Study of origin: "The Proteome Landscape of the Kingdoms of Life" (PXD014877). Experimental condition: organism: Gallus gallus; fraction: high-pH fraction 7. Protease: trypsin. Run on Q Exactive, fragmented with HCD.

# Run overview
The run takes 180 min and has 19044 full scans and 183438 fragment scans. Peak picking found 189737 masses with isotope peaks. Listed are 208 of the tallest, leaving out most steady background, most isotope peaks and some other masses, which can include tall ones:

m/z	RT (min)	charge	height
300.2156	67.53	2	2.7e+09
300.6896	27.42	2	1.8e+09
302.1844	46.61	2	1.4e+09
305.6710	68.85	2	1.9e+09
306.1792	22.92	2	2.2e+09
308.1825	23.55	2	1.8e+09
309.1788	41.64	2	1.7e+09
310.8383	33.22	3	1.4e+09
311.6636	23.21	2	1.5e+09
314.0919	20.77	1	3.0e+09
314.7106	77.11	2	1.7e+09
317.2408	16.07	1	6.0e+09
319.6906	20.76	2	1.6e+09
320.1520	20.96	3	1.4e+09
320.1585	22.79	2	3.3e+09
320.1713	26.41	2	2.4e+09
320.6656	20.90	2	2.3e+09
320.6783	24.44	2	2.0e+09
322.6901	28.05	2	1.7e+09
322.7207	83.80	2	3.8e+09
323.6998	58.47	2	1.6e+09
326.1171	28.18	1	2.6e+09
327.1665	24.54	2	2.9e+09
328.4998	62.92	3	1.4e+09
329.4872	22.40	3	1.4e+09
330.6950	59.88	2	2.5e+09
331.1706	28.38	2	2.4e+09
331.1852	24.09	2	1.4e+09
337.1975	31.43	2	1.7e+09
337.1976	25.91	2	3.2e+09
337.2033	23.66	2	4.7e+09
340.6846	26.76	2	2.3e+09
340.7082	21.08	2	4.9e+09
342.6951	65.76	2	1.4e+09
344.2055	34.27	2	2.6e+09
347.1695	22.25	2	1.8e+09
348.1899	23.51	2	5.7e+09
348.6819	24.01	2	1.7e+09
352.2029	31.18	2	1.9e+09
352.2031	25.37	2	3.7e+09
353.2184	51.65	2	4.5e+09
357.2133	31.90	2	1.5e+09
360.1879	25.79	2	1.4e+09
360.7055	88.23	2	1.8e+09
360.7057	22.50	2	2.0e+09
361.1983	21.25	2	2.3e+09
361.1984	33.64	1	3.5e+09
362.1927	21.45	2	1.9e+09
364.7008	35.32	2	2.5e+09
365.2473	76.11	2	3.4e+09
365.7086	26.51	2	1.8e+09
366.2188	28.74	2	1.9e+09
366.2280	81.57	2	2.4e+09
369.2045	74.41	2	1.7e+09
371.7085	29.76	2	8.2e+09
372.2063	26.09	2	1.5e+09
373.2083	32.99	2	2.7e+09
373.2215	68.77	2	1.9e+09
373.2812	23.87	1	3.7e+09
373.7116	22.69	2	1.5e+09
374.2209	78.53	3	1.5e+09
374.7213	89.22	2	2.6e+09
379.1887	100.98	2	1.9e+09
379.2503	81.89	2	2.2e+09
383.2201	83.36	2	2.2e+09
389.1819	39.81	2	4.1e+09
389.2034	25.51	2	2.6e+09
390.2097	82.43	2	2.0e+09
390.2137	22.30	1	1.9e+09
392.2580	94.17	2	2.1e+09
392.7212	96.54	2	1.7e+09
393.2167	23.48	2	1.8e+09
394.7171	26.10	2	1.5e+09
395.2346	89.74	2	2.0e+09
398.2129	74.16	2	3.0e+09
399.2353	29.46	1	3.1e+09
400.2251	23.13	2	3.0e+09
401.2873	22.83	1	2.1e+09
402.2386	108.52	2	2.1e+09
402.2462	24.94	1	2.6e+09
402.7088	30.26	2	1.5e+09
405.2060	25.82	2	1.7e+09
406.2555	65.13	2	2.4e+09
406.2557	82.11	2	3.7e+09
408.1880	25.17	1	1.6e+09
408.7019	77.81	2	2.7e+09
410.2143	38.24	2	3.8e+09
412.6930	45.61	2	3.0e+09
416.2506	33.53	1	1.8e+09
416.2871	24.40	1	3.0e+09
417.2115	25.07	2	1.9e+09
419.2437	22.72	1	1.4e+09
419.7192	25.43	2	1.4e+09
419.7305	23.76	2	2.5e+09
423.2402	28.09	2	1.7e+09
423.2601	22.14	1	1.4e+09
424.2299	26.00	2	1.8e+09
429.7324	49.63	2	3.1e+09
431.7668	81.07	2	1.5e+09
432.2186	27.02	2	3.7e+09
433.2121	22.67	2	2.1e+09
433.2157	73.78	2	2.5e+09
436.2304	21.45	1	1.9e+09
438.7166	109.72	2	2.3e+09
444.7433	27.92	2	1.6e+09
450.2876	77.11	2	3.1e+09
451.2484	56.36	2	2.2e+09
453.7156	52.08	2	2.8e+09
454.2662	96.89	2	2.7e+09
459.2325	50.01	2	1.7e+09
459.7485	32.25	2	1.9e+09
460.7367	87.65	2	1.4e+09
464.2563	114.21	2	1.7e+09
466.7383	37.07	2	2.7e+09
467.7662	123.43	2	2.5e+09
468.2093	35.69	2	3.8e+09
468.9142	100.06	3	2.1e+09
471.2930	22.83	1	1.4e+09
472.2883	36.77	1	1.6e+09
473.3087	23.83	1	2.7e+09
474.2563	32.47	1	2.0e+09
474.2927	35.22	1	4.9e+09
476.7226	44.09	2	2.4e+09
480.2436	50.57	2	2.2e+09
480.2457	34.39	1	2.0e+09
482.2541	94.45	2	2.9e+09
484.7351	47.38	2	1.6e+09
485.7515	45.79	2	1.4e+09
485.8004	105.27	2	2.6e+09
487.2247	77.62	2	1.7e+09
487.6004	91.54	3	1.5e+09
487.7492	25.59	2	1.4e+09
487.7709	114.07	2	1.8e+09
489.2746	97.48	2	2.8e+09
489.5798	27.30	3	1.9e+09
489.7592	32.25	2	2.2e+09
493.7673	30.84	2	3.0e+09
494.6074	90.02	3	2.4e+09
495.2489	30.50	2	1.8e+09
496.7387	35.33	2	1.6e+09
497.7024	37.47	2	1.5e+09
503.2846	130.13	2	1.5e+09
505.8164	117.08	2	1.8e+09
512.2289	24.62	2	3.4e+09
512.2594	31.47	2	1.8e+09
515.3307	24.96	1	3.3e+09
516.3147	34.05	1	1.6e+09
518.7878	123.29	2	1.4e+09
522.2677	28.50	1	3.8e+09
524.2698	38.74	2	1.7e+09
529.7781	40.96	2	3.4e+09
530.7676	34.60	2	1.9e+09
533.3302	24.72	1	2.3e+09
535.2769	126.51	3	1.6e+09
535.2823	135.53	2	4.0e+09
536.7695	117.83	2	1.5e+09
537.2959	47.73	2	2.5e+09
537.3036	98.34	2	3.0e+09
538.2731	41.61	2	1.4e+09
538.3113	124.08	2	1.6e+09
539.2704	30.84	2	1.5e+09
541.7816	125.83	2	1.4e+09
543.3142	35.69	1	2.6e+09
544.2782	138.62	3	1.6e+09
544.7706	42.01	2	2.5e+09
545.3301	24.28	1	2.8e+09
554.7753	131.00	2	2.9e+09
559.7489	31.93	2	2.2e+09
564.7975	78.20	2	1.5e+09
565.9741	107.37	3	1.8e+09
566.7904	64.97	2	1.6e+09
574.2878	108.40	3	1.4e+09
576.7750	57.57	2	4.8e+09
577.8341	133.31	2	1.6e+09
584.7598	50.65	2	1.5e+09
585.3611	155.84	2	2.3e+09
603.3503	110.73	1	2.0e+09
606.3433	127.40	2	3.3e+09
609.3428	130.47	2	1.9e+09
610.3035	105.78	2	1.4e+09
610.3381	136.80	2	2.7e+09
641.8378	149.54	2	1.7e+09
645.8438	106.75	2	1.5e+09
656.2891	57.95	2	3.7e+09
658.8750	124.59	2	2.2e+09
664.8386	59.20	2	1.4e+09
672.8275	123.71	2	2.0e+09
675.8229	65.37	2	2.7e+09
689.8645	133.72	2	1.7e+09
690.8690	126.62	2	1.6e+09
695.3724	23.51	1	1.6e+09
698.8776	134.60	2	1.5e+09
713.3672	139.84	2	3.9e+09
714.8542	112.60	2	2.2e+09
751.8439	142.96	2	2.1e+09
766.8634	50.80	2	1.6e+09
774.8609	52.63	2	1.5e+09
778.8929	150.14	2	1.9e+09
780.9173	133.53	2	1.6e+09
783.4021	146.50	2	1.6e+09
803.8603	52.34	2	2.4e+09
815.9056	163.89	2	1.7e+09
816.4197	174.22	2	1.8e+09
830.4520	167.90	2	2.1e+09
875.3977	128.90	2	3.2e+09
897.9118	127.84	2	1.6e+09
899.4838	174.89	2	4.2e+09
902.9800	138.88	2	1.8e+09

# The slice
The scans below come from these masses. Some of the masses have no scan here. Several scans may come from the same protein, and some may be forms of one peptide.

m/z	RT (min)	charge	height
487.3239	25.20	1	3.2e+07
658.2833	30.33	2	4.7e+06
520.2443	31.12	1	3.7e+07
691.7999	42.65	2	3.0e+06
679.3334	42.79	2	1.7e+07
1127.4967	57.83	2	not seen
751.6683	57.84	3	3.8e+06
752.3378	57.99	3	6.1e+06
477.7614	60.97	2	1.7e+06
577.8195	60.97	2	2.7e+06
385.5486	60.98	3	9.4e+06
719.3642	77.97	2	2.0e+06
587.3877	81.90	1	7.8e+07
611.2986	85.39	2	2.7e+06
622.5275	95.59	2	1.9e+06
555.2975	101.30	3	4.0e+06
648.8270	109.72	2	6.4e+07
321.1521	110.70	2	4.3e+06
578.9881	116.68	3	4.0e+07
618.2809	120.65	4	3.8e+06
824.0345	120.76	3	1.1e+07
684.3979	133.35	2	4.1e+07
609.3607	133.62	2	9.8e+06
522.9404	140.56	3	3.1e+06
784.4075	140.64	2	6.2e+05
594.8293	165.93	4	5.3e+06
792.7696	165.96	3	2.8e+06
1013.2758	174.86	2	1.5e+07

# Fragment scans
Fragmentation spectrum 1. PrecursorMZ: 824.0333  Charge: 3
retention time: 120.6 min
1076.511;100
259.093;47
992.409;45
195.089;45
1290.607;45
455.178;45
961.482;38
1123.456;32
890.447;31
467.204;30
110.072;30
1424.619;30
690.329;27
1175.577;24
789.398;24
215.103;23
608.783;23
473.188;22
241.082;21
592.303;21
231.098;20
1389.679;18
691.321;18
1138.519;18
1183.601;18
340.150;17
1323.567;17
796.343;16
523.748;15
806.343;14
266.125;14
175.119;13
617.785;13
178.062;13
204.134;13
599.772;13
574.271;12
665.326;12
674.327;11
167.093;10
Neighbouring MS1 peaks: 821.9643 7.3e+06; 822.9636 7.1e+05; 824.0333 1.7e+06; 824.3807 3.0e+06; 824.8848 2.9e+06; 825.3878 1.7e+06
Best hit: GHAEC[+57.0215]LQHLTSLMGEDC[+57.0215]LNER [firm, 99%]
Labelled peaks: imm H at 110.072 | a2 at 167.093 | y1 at 175.119 | b2 at 195.089 | b3 at 266.125 | b8++ at 467.204 | b9++ at 523.748 | b10++ at 574.271 | b11-H2O++ at 608.783 | b11++ at 617.785 | b12-H2O++ at 665.326 | b12++ at 674.327 | y5 at 691.321 | b7 at 796.343 | y6 at 806.343 | y8 at 992.409 | y9 at 1123.456 | y19++ at 1138.519 | y11 at 1323.567 | y12 at 1424.619

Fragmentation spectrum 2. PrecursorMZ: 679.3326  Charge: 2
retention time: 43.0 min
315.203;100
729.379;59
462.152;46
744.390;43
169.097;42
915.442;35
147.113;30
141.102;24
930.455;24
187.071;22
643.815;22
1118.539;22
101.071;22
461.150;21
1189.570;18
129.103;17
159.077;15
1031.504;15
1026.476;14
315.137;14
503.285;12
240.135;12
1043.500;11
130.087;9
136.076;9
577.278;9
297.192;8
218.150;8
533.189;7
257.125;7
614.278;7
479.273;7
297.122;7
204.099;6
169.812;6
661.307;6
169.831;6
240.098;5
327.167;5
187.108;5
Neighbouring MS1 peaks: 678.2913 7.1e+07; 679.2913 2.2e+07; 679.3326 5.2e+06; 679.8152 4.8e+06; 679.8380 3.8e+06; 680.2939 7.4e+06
Best hit: APASTGEPSGDQLK [firm, 99%]
Labelled peaks: imm Q at 101.071 | y1-H2O at 129.103 | y1-NH3 at 130.087 | a2 at 141.102 | y1 at 147.113 | b2 at 169.097 | b3 at 240.135 | b4 at 327.167 | y4 at 503.285 | b7 at 614.278 | y13++ at 643.815 | y7 at 744.390 | y9 at 930.455 | y10 at 1031.504 | y11 at 1118.539 | y12 at 1189.570

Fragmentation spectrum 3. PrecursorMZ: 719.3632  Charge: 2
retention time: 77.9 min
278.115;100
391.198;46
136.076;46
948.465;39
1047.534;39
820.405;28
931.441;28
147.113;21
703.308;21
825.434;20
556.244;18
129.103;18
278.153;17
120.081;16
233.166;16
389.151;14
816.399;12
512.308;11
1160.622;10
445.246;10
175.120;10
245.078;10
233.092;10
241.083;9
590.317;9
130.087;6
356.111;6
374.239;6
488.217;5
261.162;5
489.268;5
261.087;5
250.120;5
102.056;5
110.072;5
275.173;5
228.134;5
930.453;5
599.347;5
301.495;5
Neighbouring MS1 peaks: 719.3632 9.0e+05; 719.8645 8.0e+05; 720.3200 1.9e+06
Best hit: YNLVQTETDVQK [firm, 99%]
Labelled peaks: imm E at 102.056 | y1-H2O at 129.103 | y1-NH3 at 130.087 | imm Y at 136.076 | y1 at 147.113 | int. NL at 228.134 | a2 at 250.120 | b2-NH3 at 261.087 | y2 at 275.173 | b2 at 278.115 | y3 at 374.239 | b3 at 391.198 | y4 at 489.268 | y5 at 590.317 | y7 at 820.405 | y8-H2O at 930.453 | y8 at 948.465 | y9 at 1047.534 | y10 at 1160.622

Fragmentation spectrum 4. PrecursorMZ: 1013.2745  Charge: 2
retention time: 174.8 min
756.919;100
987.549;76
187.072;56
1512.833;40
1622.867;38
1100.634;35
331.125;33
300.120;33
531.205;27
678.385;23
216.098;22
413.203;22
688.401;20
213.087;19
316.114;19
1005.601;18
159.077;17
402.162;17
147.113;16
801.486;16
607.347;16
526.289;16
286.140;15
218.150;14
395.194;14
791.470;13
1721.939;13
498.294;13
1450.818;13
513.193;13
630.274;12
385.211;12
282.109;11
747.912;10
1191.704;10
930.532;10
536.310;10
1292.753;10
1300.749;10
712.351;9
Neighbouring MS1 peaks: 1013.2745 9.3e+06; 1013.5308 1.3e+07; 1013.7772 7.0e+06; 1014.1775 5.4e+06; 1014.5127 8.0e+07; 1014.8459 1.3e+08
Best hit: unidentified

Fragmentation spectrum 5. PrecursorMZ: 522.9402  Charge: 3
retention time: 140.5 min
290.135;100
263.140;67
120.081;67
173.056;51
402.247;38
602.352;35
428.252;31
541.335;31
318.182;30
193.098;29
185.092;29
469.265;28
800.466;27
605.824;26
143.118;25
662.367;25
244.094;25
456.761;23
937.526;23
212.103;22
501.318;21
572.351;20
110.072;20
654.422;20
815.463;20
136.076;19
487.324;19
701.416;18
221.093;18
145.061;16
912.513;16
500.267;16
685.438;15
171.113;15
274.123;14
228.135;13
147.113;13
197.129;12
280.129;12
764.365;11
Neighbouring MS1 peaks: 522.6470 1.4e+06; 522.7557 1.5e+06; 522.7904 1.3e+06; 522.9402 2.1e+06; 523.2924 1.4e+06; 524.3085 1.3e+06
Best hit: DGALC[+57.0215]IHDLAVGLGR [firm, 99%]
Labelled peaks: imm H at 110.072 | a2 at 145.061 | b2 at 173.056 | int. AVG at 228.135 | b3 at 244.094 | y4 at 402.247 | y9++ at 469.265 | y5 at 501.318 | y6 at 572.351 | y11++ at 605.824 | y12++ at 662.367 | y7 at 685.438 | y8 at 800.466 | y9 at 937.526

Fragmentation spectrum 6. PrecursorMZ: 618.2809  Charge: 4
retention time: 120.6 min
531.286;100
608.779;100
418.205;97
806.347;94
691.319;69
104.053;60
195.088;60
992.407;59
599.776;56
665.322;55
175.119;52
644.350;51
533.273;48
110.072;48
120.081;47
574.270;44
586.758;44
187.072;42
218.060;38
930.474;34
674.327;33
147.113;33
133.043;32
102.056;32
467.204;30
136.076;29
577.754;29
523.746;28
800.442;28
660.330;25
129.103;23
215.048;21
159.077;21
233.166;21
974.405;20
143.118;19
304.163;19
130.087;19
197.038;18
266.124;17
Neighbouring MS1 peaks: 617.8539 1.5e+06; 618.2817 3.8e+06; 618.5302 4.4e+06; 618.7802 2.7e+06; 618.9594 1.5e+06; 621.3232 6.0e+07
The same neutral mass as scan 1, in a different charge state and at about the same time. The peaks in common include scan 1's b8++, b9++, b10++, b12++, y1, y5, y6 and y8.
Best hit: GHAEC[+57.0215]LQHLTSLMGEDC[+57.0215]LNER [firm, 99%]
Labelled peaks: imm E at 102.056 | imm M at 104.053 | imm H at 110.072 | imm C(cam) at 133.043 | int. GE-CO at 159.077 | y1 at 175.119 | int. GE at 187.072 | b2 at 195.088 | b3 at 266.124 | y2 at 304.163 | y3 at 418.205 | b8++ at 467.204 | b9++ at 523.746 | y4 at 531.286 | b10++ at 574.270 | b11-H2O++ at 608.779 | b12-H2O++ at 665.322 | b12++ at 674.327 | y5 at 691.319 | y6 at 806.347 | y8-H2O at 974.405 | y8 at 992.407

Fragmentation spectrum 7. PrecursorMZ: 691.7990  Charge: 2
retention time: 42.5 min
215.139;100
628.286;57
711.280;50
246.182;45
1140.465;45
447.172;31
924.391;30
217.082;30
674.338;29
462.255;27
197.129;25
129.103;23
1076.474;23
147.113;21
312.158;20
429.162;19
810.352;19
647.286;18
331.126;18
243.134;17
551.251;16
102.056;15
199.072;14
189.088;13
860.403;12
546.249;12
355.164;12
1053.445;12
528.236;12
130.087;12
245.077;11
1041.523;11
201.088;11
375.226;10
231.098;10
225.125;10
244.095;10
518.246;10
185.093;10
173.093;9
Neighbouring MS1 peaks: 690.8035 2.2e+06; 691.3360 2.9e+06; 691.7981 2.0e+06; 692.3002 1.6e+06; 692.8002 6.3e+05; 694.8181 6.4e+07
Best hit: EISENVC[+57.0215]M[+15.9949]QEK [firm, 99%]
Labelled peaks: a1 at 102.056 | y1-H2O at 129.103 | y1-NH3 at 130.087 | y1 at 147.113 | int. SE-CO at 189.088 | int. SE-H2O at 199.072 | a2 at 215.139 | int. SE at 217.082 | b2-H2O at 225.125 | b2 at 243.134 | int. EN at 244.095 | b3-H2O at 312.158 | int. SEN at 331.126 | y4 at 551.251 | y5-CH4SO at 647.286 | y5 at 711.280 | y6 at 810.352 | y7 at 924.391 | y9-CH4SO at 1076.474 | y9 at 1140.465

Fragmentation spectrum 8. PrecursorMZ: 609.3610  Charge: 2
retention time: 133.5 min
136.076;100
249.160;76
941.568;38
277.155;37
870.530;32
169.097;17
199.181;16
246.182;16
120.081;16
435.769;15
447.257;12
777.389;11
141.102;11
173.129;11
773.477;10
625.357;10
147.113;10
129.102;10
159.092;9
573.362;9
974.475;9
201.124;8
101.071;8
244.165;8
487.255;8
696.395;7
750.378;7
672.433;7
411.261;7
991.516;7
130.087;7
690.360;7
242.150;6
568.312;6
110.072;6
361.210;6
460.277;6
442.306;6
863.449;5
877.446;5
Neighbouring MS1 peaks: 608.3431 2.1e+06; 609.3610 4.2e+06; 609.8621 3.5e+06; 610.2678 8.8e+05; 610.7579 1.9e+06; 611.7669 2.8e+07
Best hit: YIAPTVLVDVK [fair, 75%] / YIAPTVIVDVK [speculative, 25%]
The I/L forms fit the peaks equally well.
Labelled peaks (best match): y1-H2O at 129.102 | y1-NH3 at 130.087 | imm Y at 136.076 | int. AP-CO at 141.102 | y1 at 147.113 | int. AP at 169.097 | int. TV-CO at 173.129 | int. TV at 201.124 | y2 at 246.182 | a2 at 249.160 | b2 at 277.155 | y3 at 361.210 | int. PTVL at 411.261 | y8++ at 435.769 | y4 at 460.277 | y5 at 573.362 | int. PTVLVD at 625.357 | y6 at 672.433 | y7 at 773.477 | y8 at 870.530 | y9 at 941.568

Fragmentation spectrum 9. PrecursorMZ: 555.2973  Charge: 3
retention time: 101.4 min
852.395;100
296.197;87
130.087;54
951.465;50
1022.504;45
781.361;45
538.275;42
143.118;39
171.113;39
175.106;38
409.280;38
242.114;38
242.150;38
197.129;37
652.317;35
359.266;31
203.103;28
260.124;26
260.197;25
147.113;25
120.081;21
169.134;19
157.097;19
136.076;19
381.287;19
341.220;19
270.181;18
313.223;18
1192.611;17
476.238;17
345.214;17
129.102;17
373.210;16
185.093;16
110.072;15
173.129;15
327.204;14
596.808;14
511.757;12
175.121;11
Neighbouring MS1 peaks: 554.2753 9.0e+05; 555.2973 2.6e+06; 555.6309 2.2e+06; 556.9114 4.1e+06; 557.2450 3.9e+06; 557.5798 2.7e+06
Best hit: TTGLVGLAVAENPHER [firm, 99%]
Labelled peaks: imm H at 110.072 | int. VG-CO at 129.102 | int. GL-CO at 143.118 | int. VG at 157.097 | int. GL at 171.113 | a2 at 175.106 | y1 at 175.121 | b2-H2O at 185.093 | b2 at 203.103 | b3-H2O at 242.114 | int. GLA at 242.150 | b3 at 260.124 | int. GLV at 270.181 | int. GLVG at 327.204 | int. VGLA at 341.220 | a4 at 345.214 | b4 at 373.210 | y8++ at 476.238 | y9++ at 511.757 | y4 at 538.275 | y11++ at 596.808 | y5 at 652.317 | y6 at 781.361 | y7 at 852.395 | y8 at 951.465 | y9 at 1022.504 | y11 at 1192.611

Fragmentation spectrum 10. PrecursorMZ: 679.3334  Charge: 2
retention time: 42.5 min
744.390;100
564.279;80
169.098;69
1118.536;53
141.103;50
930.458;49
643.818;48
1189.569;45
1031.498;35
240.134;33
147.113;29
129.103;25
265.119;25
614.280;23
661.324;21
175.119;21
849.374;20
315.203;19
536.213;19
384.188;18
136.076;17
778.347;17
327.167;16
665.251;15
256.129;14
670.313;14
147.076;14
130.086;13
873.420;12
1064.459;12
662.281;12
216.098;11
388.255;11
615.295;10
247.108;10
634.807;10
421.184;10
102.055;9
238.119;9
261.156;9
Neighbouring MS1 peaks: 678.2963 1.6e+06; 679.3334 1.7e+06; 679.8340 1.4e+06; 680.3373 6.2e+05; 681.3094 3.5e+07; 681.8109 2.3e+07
Same precursor as scan 2. Shared peaks include that scan's b7, y1, y7, y9, y10, y11, y12 and y13++.
Best hit: APASTGEPSGDQLK [firm, 99%]
Labelled peaks: imm E at 102.055 | y1-H2O at 129.103 | y1-NH3 at 130.086 | a2 at 141.103 | y1 at 147.113 | b2 at 169.098 | int. PAS-H2O at 238.119 | b3 at 240.134 | int. PAS at 256.129 | b4 at 327.167 | y3 at 388.255 | b7 at 614.280 | y13-H2O++ at 634.807 | y13++ at 643.818 | y7 at 744.390 | y9 at 930.458 | y10 at 1031.498 | y11 at 1118.536 | y12 at 1189.569

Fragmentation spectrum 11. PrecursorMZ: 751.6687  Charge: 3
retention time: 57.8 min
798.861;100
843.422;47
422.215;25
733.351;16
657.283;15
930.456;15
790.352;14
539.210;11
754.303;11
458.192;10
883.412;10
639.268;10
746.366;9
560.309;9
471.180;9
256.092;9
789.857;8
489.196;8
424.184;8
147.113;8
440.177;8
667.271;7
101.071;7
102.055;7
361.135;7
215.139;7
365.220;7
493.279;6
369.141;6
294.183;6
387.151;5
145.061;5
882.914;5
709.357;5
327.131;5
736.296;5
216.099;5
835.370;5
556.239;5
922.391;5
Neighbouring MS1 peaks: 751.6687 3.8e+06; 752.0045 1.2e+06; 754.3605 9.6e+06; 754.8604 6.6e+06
Best hit: GSESQPAPPNDDQSPGEGENLK [good, 90%]
Labelled peaks: imm Q at 101.071 | imm E at 102.055 | b2 at 145.061 | y1 at 147.113 | int. SQ at 216.099 | b3-H2O at 256.092 | int. PND at 327.131 | b4 at 361.135 | y8++ at 422.215 | int. PPND at 424.184 | b5-H2O at 471.180 | b5 at 489.196 | int. PPNDD at 539.210 | y5 at 560.309 | b7-H2O at 639.268 | b7 at 657.283 | int. PPNDDQ at 667.271 | y7 at 746.366 | y15-H2O++ at 789.857 | y15-NH3++ at 790.352 | y15++ at 798.861 | y8 at 843.422 | y17++ at 882.914 | y17++ isotope at 883.412 | y9 at 930.456

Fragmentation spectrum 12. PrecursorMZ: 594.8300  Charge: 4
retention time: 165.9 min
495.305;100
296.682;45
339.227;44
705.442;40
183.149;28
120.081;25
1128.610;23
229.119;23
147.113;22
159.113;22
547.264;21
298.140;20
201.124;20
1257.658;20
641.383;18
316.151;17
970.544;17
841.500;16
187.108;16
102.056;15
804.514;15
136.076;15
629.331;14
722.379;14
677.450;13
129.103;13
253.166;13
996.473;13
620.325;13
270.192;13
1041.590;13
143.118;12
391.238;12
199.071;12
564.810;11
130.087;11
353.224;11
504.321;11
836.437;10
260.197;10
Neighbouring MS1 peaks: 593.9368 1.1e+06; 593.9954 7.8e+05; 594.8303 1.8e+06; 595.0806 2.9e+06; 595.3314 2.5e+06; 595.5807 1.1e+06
Best hit: LRPQPIVESVESAESLHLMIK [firm, 99%]
Labelled peaks: imm E at 102.056 | y1-H2O at 129.103 | y1-NH3 at 130.087 | y1 at 147.113 | int. SV-CO at 159.113 | int. SV at 187.108 | int. SL at 201.124 | int. VE at 229.119 | b2-NH3 at 253.166 | y2 at 260.197 | b2 at 270.192 | b5++ at 296.682 | int. VES-H2O at 298.140 | int. VES at 316.151 | b6++ at 353.224 | y3 at 391.238 | b4 at 495.305 | y4 at 504.321 | y10++ at 564.810 | y11-H2O++ at 620.325 | y11++ at 629.331 | y5 at 641.383 | a6 at 677.450 | b6 at 705.442 | y13++ at 722.379 | b7 at 804.514 | y15++ at 836.437 | y7 at 841.500 | y8 at 970.544 | y10 at 1128.610 | y11 at 1257.658

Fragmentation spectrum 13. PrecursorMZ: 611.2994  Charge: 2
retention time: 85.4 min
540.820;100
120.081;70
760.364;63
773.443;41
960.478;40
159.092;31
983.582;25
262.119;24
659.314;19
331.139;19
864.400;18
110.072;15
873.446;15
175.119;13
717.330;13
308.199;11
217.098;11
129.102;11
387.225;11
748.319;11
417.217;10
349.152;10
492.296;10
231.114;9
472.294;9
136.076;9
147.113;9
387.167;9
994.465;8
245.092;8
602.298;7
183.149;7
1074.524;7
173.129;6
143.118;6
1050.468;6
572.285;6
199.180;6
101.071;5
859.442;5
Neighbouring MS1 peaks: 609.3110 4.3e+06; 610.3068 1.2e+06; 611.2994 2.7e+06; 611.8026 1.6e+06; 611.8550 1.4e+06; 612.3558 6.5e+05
Best hit: FNSITSAYYR [firm, 99%]
Labelled peaks: imm F at 120.081 | imm Y at 136.076 | y1 at 175.119 | b2-NH3 at 245.092 | b2 at 262.119 | b3-H2O at 331.139 | b3 at 349.152 | y4 at 572.285 | precursor-H2O++ at 602.298 | y5 at 659.314 | y6 at 760.364 | y7 at 873.446 | y8 at 960.478 | y9 at 1074.524

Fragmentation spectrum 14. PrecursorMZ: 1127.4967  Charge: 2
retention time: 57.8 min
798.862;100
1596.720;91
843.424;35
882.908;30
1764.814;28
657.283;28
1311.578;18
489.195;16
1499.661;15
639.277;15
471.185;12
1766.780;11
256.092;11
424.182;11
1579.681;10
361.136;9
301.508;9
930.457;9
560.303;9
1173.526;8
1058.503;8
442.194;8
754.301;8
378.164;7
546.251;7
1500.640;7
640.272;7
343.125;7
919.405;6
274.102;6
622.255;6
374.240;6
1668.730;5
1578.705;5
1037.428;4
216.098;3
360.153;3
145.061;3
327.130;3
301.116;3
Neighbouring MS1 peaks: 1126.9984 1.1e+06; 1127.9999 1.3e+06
Best hit: GSESQPAPPNDDQSPGEGENLK with an M+1 precursor [firm, 99%]
Labelled peaks: b2 at 145.061 | int. SQ at 216.098 | b3-H2O at 256.092 | b3 at 274.102 | int. GEN at 301.116 | int. PND at 327.130 | b4-H2O at 343.125 | b4 at 361.136 | y3 at 374.240 | int. PPND at 424.182 | int. ESQP at 442.194 | b5-H2O at 471.185 | b5 at 489.195 | y5 at 560.303 | b7-H2O at 639.277 | b7 at 657.283 | y15++ at 798.862 | y8 at 843.424 | y17++ at 882.908 | y9 at 930.457 | y10 at 1058.503 | y11 at 1173.526 | y14 at 1499.661 | y15-H2O at 1578.705 | y15-NH3 at 1579.681 | y15 at 1596.720 | y17 at 1764.814

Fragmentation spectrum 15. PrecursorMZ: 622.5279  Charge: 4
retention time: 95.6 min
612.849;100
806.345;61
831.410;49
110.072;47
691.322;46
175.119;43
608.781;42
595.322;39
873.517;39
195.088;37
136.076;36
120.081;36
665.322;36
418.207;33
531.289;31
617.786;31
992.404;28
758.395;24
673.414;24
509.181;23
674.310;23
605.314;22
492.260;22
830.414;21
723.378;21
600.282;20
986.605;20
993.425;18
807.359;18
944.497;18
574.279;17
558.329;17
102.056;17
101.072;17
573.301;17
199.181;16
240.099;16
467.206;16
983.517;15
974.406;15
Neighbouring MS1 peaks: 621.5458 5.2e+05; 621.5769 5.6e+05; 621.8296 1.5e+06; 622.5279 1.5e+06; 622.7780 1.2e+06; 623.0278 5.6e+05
Best hit: GHAEC[+57.0215]LQHLTSLM[+15.9949]GEDC[+57.0215]LNER with an M+1 precursor [firm, 99%]
Labelled peaks: imm Q at 101.072 | imm E at 102.056 | imm H at 110.072 | y1 at 175.119 | b2 at 195.088 | y3 at 418.207 | b8++ at 467.206 | y4 at 531.289 | b10++ at 574.279 | b11-H2O++ at 608.781 | b11++ at 617.786 | b12-H2O++ at 665.322 | y5 at 691.322 | y6 at 806.345 | y8-H2O at 974.406 | y8 at 992.404

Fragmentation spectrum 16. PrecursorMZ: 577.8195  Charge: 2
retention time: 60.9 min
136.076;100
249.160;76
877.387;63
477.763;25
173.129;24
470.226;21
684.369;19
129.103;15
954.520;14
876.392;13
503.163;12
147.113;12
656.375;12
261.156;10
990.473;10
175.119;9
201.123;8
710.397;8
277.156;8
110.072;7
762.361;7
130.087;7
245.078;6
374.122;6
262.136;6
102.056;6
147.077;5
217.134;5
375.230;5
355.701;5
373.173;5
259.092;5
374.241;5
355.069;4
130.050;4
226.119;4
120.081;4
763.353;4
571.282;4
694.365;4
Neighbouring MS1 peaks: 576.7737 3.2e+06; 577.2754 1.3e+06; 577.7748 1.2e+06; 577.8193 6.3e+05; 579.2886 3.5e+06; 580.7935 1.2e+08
Best hit: TVPFHQALNK [firm, 99%]
Labelled peaks: imm H at 110.072 | imm F at 120.081 | y1-H2O at 129.103 | y1-NH3 at 130.087 | y1 at 147.113 | a2 at 173.129 | b2 at 201.123 | y2 at 261.156 | y6++ at 355.701 | y3 at 374.241 | y8++ at 477.763 | int. PFHQAL at 694.365 | y6 at 710.397 | y8 at 954.520

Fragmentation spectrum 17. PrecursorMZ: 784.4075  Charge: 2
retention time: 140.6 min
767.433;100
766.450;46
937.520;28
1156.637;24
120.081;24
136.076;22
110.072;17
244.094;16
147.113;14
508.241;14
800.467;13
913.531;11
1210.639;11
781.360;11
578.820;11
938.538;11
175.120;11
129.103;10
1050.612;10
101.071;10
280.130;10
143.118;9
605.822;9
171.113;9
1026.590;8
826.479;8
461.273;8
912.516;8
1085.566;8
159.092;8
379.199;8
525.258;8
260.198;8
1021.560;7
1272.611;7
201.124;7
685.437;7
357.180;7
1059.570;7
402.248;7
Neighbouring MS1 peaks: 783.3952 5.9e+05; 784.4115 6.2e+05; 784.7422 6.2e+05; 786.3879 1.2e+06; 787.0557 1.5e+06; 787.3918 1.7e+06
Best hit: DGALC[+57.0215]IHDLAVGLGR with an M+1 precursor [firm, 99%]
Labelled peaks: imm H at 110.072 | y1 at 175.120 | b3 at 244.094 | b4 at 357.180 | y4 at 402.248 | y11++ at 605.822 | y7 at 685.437 | y8 at 800.467 | y9 at 937.520 | y10 at 1050.612 | y11 at 1210.639

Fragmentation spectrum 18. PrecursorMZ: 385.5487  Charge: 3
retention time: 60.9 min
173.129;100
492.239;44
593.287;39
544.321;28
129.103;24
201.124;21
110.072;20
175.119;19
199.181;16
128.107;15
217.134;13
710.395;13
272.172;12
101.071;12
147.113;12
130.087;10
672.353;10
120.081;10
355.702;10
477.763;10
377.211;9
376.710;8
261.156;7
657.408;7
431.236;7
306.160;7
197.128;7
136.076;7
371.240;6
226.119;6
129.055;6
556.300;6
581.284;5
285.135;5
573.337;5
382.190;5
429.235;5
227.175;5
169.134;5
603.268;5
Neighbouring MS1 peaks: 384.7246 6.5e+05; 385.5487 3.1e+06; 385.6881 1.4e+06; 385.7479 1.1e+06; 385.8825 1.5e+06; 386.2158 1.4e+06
Same neutral mass as scan 16, in a different charge state and at about the same time. The peaks in common include scan 16's b2, y1, y2, y6, y6++ and y8++.
Best hit: TVPFHQALNK [firm, 99%]
Labelled peaks: imm Q at 101.071 | imm H at 110.072 | imm F at 120.081 | y1-H2O at 129.103 | y1-NH3 at 130.087 | y1 at 147.113 | int. VP-CO at 169.134 | a2 at 173.129 | int. VP at 197.128 | b2 at 201.124 | y2 at 261.156 | int. FH at 285.135 | y6++ at 355.702 | int. PFH at 382.190 | y7++ at 429.235 | y8++ at 477.763 | y5 at 573.337 | int. PFHQA at 581.284 | y6 at 710.395

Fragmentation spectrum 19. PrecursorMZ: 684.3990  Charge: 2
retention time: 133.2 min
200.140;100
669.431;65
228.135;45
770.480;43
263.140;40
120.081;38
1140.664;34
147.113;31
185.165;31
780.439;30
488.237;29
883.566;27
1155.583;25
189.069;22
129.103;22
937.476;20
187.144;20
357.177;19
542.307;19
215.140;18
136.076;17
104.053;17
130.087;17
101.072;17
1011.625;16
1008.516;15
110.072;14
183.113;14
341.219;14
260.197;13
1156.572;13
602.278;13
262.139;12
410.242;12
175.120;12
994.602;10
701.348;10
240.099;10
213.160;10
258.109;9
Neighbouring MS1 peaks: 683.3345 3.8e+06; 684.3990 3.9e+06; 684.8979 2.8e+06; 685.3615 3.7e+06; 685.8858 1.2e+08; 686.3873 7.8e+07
Best hit: NIEQLTPAGLAIK [firm, 99%]
Labelled peaks: imm Q at 101.072 | y1-H2O at 129.103 | y1-NH3 at 130.087 | y1 at 147.113 | int. LT-CO at 187.144 | a2 at 200.140 | int. LT at 215.140 | b2 at 228.135 | int. EQ-H2O at 240.099 | int. EQ at 258.109 | y2 at 260.197 | b3 at 357.177 | int. PAGLA at 410.242 | y7 at 669.431 | y8 at 770.480 | y9 at 883.566 | y10-NH3 at 994.602 | y10 at 1011.625 | y11 at 1140.664

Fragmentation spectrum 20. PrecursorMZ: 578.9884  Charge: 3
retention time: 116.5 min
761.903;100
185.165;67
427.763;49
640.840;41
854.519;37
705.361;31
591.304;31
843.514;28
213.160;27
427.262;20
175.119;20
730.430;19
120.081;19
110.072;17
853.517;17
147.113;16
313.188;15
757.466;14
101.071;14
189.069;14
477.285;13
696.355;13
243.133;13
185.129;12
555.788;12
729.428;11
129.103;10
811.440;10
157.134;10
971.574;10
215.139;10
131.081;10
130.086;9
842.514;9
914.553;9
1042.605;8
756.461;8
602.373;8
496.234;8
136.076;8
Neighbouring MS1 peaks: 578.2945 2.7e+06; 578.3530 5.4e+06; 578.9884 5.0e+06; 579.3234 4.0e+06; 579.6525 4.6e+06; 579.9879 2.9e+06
Best hit: no peptide assigned

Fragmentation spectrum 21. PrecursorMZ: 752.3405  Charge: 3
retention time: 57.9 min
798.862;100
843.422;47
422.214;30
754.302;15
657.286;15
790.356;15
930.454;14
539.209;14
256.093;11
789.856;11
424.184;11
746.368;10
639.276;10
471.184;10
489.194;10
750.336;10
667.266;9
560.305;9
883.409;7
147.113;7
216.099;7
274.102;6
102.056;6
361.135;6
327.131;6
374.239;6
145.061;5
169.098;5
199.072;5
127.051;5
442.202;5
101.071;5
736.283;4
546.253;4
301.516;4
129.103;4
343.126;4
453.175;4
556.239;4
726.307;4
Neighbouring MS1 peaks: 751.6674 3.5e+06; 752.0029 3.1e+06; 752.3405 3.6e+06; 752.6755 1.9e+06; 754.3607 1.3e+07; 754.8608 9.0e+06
Best hit: GSESQPAPPNDDQSPGEGENLK with an M+2 precursor [firm, 99%]
Labelled peaks: imm Q at 101.071 | imm E at 102.056 | b2-H2O at 127.051 | y1-H2O at 129.103 | b2 at 145.061 | y1 at 147.113 | int. PA at 169.098 | int. SQ at 216.099 | b3-H2O at 256.093 | b3 at 274.102 | int. PND at 327.131 | b4-H2O at 343.126 | b4 at 361.135 | y3 at 374.239 | y8++ at 422.214 | int. PPND at 424.184 | b5-H2O at 471.184 | b5 at 489.194 | int. PPNDD at 539.209 | y5 at 560.305 | b7-H2O at 639.276 | b7 at 657.286 | int. PPNDDQ at 667.266 | y7 at 746.368 | y14++ at 750.336 | y15-H2O++ at 789.856 | y15-NH3++ at 790.356 | y15++ at 798.862 | y8 at 843.422 | y9 at 930.454

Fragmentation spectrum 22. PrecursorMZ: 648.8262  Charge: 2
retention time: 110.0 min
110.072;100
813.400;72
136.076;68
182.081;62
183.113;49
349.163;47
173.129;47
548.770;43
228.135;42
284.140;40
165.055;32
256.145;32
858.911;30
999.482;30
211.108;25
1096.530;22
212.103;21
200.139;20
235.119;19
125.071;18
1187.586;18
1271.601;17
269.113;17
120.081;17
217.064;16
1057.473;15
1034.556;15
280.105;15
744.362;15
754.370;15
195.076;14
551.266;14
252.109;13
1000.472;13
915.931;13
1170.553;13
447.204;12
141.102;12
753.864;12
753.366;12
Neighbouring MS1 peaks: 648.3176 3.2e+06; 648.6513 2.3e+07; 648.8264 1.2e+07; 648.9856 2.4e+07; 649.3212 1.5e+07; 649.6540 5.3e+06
Best hit: SIPWYVSDTTK [good, 85%]
Labelled peaks: imm Y at 136.076 | a2 at 173.129 | b2-H2O at 183.113 | y4-NH3 at 447.204 | y9++ at 548.770 | y5 at 551.266 | y7 at 813.400 | y8 at 999.482 | y9 at 1096.530

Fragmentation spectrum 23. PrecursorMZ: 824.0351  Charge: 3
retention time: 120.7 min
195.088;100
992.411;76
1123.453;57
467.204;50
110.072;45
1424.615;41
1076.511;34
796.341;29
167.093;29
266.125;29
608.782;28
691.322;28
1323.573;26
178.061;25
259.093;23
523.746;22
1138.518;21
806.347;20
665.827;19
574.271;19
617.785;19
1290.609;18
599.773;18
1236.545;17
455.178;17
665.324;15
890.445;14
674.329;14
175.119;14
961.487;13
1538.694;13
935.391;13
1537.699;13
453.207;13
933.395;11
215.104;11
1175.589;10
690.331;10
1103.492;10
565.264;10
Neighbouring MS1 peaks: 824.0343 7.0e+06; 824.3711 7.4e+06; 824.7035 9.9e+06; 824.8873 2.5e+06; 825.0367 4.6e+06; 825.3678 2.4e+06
The same precursor as scan 1 and at about the same time. Recurring here: scan 1's y1, y5, y6, y8, y9, y11, y12 and y19++.
Best hit: GHAEC[+57.0215]LQHLTSLMGEDC[+57.0215]LNER [firm, 99%]
Labelled peaks: imm H at 110.072 | a2 at 167.093 | y1 at 175.119 | b2 at 195.088 | b3 at 266.125 | b8++ at 467.204 | b9++ at 523.746 | b10-H2O++ at 565.264 | b10++ at 574.271 | b11-H2O++ at 608.782 | b11++ at 617.785 | b12-H2O++ at 665.324 | b12-H2O++ isotope at 665.827 | b12++ at 674.329 | y5 at 691.322 | b7 at 796.341 | y6 at 806.347 | b8 at 933.395 | y7 at 935.391 | y8 at 992.411 | y9 at 1123.453 | y19++ at 1138.518 | y10 at 1236.545 | y11 at 1323.573 | y12 at 1424.615 | y13 at 1537.699 | y13 isotope at 1538.694

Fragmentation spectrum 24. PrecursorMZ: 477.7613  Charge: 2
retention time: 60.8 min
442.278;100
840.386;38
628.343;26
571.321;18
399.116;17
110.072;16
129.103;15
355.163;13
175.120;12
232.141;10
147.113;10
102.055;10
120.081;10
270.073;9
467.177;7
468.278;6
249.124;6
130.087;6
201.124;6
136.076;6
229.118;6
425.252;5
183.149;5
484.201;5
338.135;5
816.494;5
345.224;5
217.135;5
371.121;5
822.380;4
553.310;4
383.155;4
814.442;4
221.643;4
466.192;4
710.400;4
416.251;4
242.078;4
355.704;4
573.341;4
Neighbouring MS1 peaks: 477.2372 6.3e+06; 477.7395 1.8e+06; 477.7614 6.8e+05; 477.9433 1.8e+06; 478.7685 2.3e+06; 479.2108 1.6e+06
Compared with scan 18, this peptide measures about 200.12 Da lighter. The two peak together, so the shorter may have broken off the longer in the ion source. Recurring here: scan 18's y1, y5, y6 and y6++.
Best hit: PFHQALNK [tentative, 50%] / LMHLDGLR [speculative, 10%]
More than one sequence is compatible with the scan.
Labelled peaks (best match): imm H at 110.072 | imm F at 120.081 | y1-H2O at 129.103 | y1-NH3 at 130.087 | y1 at 147.113 | a2 at 217.135 | y6++ at 355.704 | y5 at 573.341 | y6 at 710.400

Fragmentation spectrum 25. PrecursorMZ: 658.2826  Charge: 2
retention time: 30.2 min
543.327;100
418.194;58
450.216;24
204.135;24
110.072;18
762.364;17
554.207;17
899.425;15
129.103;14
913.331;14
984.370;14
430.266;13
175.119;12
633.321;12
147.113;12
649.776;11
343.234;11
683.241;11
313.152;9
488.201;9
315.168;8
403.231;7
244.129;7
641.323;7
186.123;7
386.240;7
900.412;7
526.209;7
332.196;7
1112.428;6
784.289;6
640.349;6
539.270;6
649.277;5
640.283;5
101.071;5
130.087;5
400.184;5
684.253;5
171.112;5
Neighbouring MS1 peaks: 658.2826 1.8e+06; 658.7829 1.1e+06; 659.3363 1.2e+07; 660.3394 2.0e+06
Best hit: C[+39.9949]SSVHETEAQGK [fair, 70%]
Labelled peaks: imm Q at 101.071 | imm H at 110.072 | y1-H2O at 129.103 | y1-NH3 at 130.087 | y1 at 147.113 | y2-H2O at 186.123 | y2 at 204.135 | y3-NH3 at 315.168 | y3 at 332.196 | y4 at 403.231 | y8++ at 450.216 | a5 at 526.209 | b5 at 554.207 | y6 at 633.321 | precursor-H2O++ at 649.277 | precursor-NH3++ at 649.776 | b6 at 683.241 | y7 at 762.364 | b7 at 784.289 | y8 at 899.425 | b8 at 913.331 | b9 at 984.370 | b10 at 1112.428

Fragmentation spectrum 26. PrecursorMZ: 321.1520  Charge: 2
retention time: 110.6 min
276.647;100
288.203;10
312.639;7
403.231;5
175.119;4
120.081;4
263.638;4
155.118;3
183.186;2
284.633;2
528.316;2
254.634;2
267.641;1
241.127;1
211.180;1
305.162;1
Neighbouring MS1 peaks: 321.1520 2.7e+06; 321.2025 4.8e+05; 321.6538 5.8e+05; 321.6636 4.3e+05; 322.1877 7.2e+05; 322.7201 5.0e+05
Best hit: unidentified

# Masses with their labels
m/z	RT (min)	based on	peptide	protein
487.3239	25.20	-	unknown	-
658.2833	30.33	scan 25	C[+39.9949]SSVHETEAQGK (uncertain)	SNCAIP, if the peptide is right
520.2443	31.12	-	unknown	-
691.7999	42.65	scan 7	EISENVC[+57.0215]M[+15.9949]QEK	SNCAIP
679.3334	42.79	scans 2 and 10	APASTGEPSGDQLK	SNCAIP
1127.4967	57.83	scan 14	GSESQPAPPNDDQSPGEGENLK with an M+1 precursor	SNCAIP
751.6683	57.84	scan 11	GSESQPAPPNDDQSPGEGENLK	SNCAIP
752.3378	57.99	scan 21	GSESQPAPPNDDQSPGEGENLK with an M+2 precursor	SNCAIP
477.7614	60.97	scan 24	PFHQALNK (uncertain)	CCDC170, if the peptide is right
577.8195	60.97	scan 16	TVPFHQALNK	CCDC170
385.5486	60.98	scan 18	TVPFHQALNK	CCDC170
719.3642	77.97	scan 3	YNLVQTETDVQK	NDUFA5
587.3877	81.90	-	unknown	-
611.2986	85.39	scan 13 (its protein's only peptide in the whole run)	FNSITSAYYR	RAB12 (rests on one peptide)
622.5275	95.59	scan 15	GHAEC[+57.0215]LQHLTSLM[+15.9949]GEDC[+57.0215]LNER with an M+1 precursor	SNCAIP
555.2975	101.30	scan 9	TTGLVGLAVAENPHER	NDUFA5
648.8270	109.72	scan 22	SIPWYVSDTTK	CCDC170
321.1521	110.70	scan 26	unknown	-
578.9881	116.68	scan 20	unknown	-
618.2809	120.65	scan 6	GHAEC[+57.0215]LQHLTSLMGEDC[+57.0215]LNER	SNCAIP
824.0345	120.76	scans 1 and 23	GHAEC[+57.0215]LQHLTSLMGEDC[+57.0215]LNER	SNCAIP
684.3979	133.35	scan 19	NIEQLTPAGLAIK	SNCAIP
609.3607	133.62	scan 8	YIAPTVLVDVK (I or L uncertain)	ALDH3B2
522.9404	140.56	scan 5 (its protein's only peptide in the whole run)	DGALC[+57.0215]IHDLAVGLGR	SLC25A25 (rests on one peptide)
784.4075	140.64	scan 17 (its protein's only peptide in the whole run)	DGALC[+57.0215]IHDLAVGLGR with an M+1 precursor	SLC25A25 (rests on one peptide)
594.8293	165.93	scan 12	LRPQPIVESVESAESLHLMIK	SNCAIP
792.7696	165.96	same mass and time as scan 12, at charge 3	LRPQPIVESVESAESLHLMIK	SNCAIP
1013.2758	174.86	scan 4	unknown	-

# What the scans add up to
- Scans 1, 2, 6, 7, 10, 11, 12, 14, 15, 19, 21 and 23: 6 peptides of Synuclein alpha interacting protein (SNCAIP, A0A8V0X1S5). These scans cover residues 107-128, 356-389, 622-632, 694-714 and 835-848 of its 960 residues. Scan 25 may belong here too.
- Scans 3 and 9: 2 peptides of NADH dehydrogenase [ubiquinone] 1 alpha subcomplex subunit 5 (NDUFA5, A0A8V0XCD2). These scans cover residues 38-53 and 86-97 of its 146 residues.
- Scans 16, 18 and 22: 2 peptides of Sugar phosphate phosphatase (CCDC170, A0A8V0XT60). These scans cover residues 283-293 and 381-390 of its 440 residues. Scan 24 may belong here too.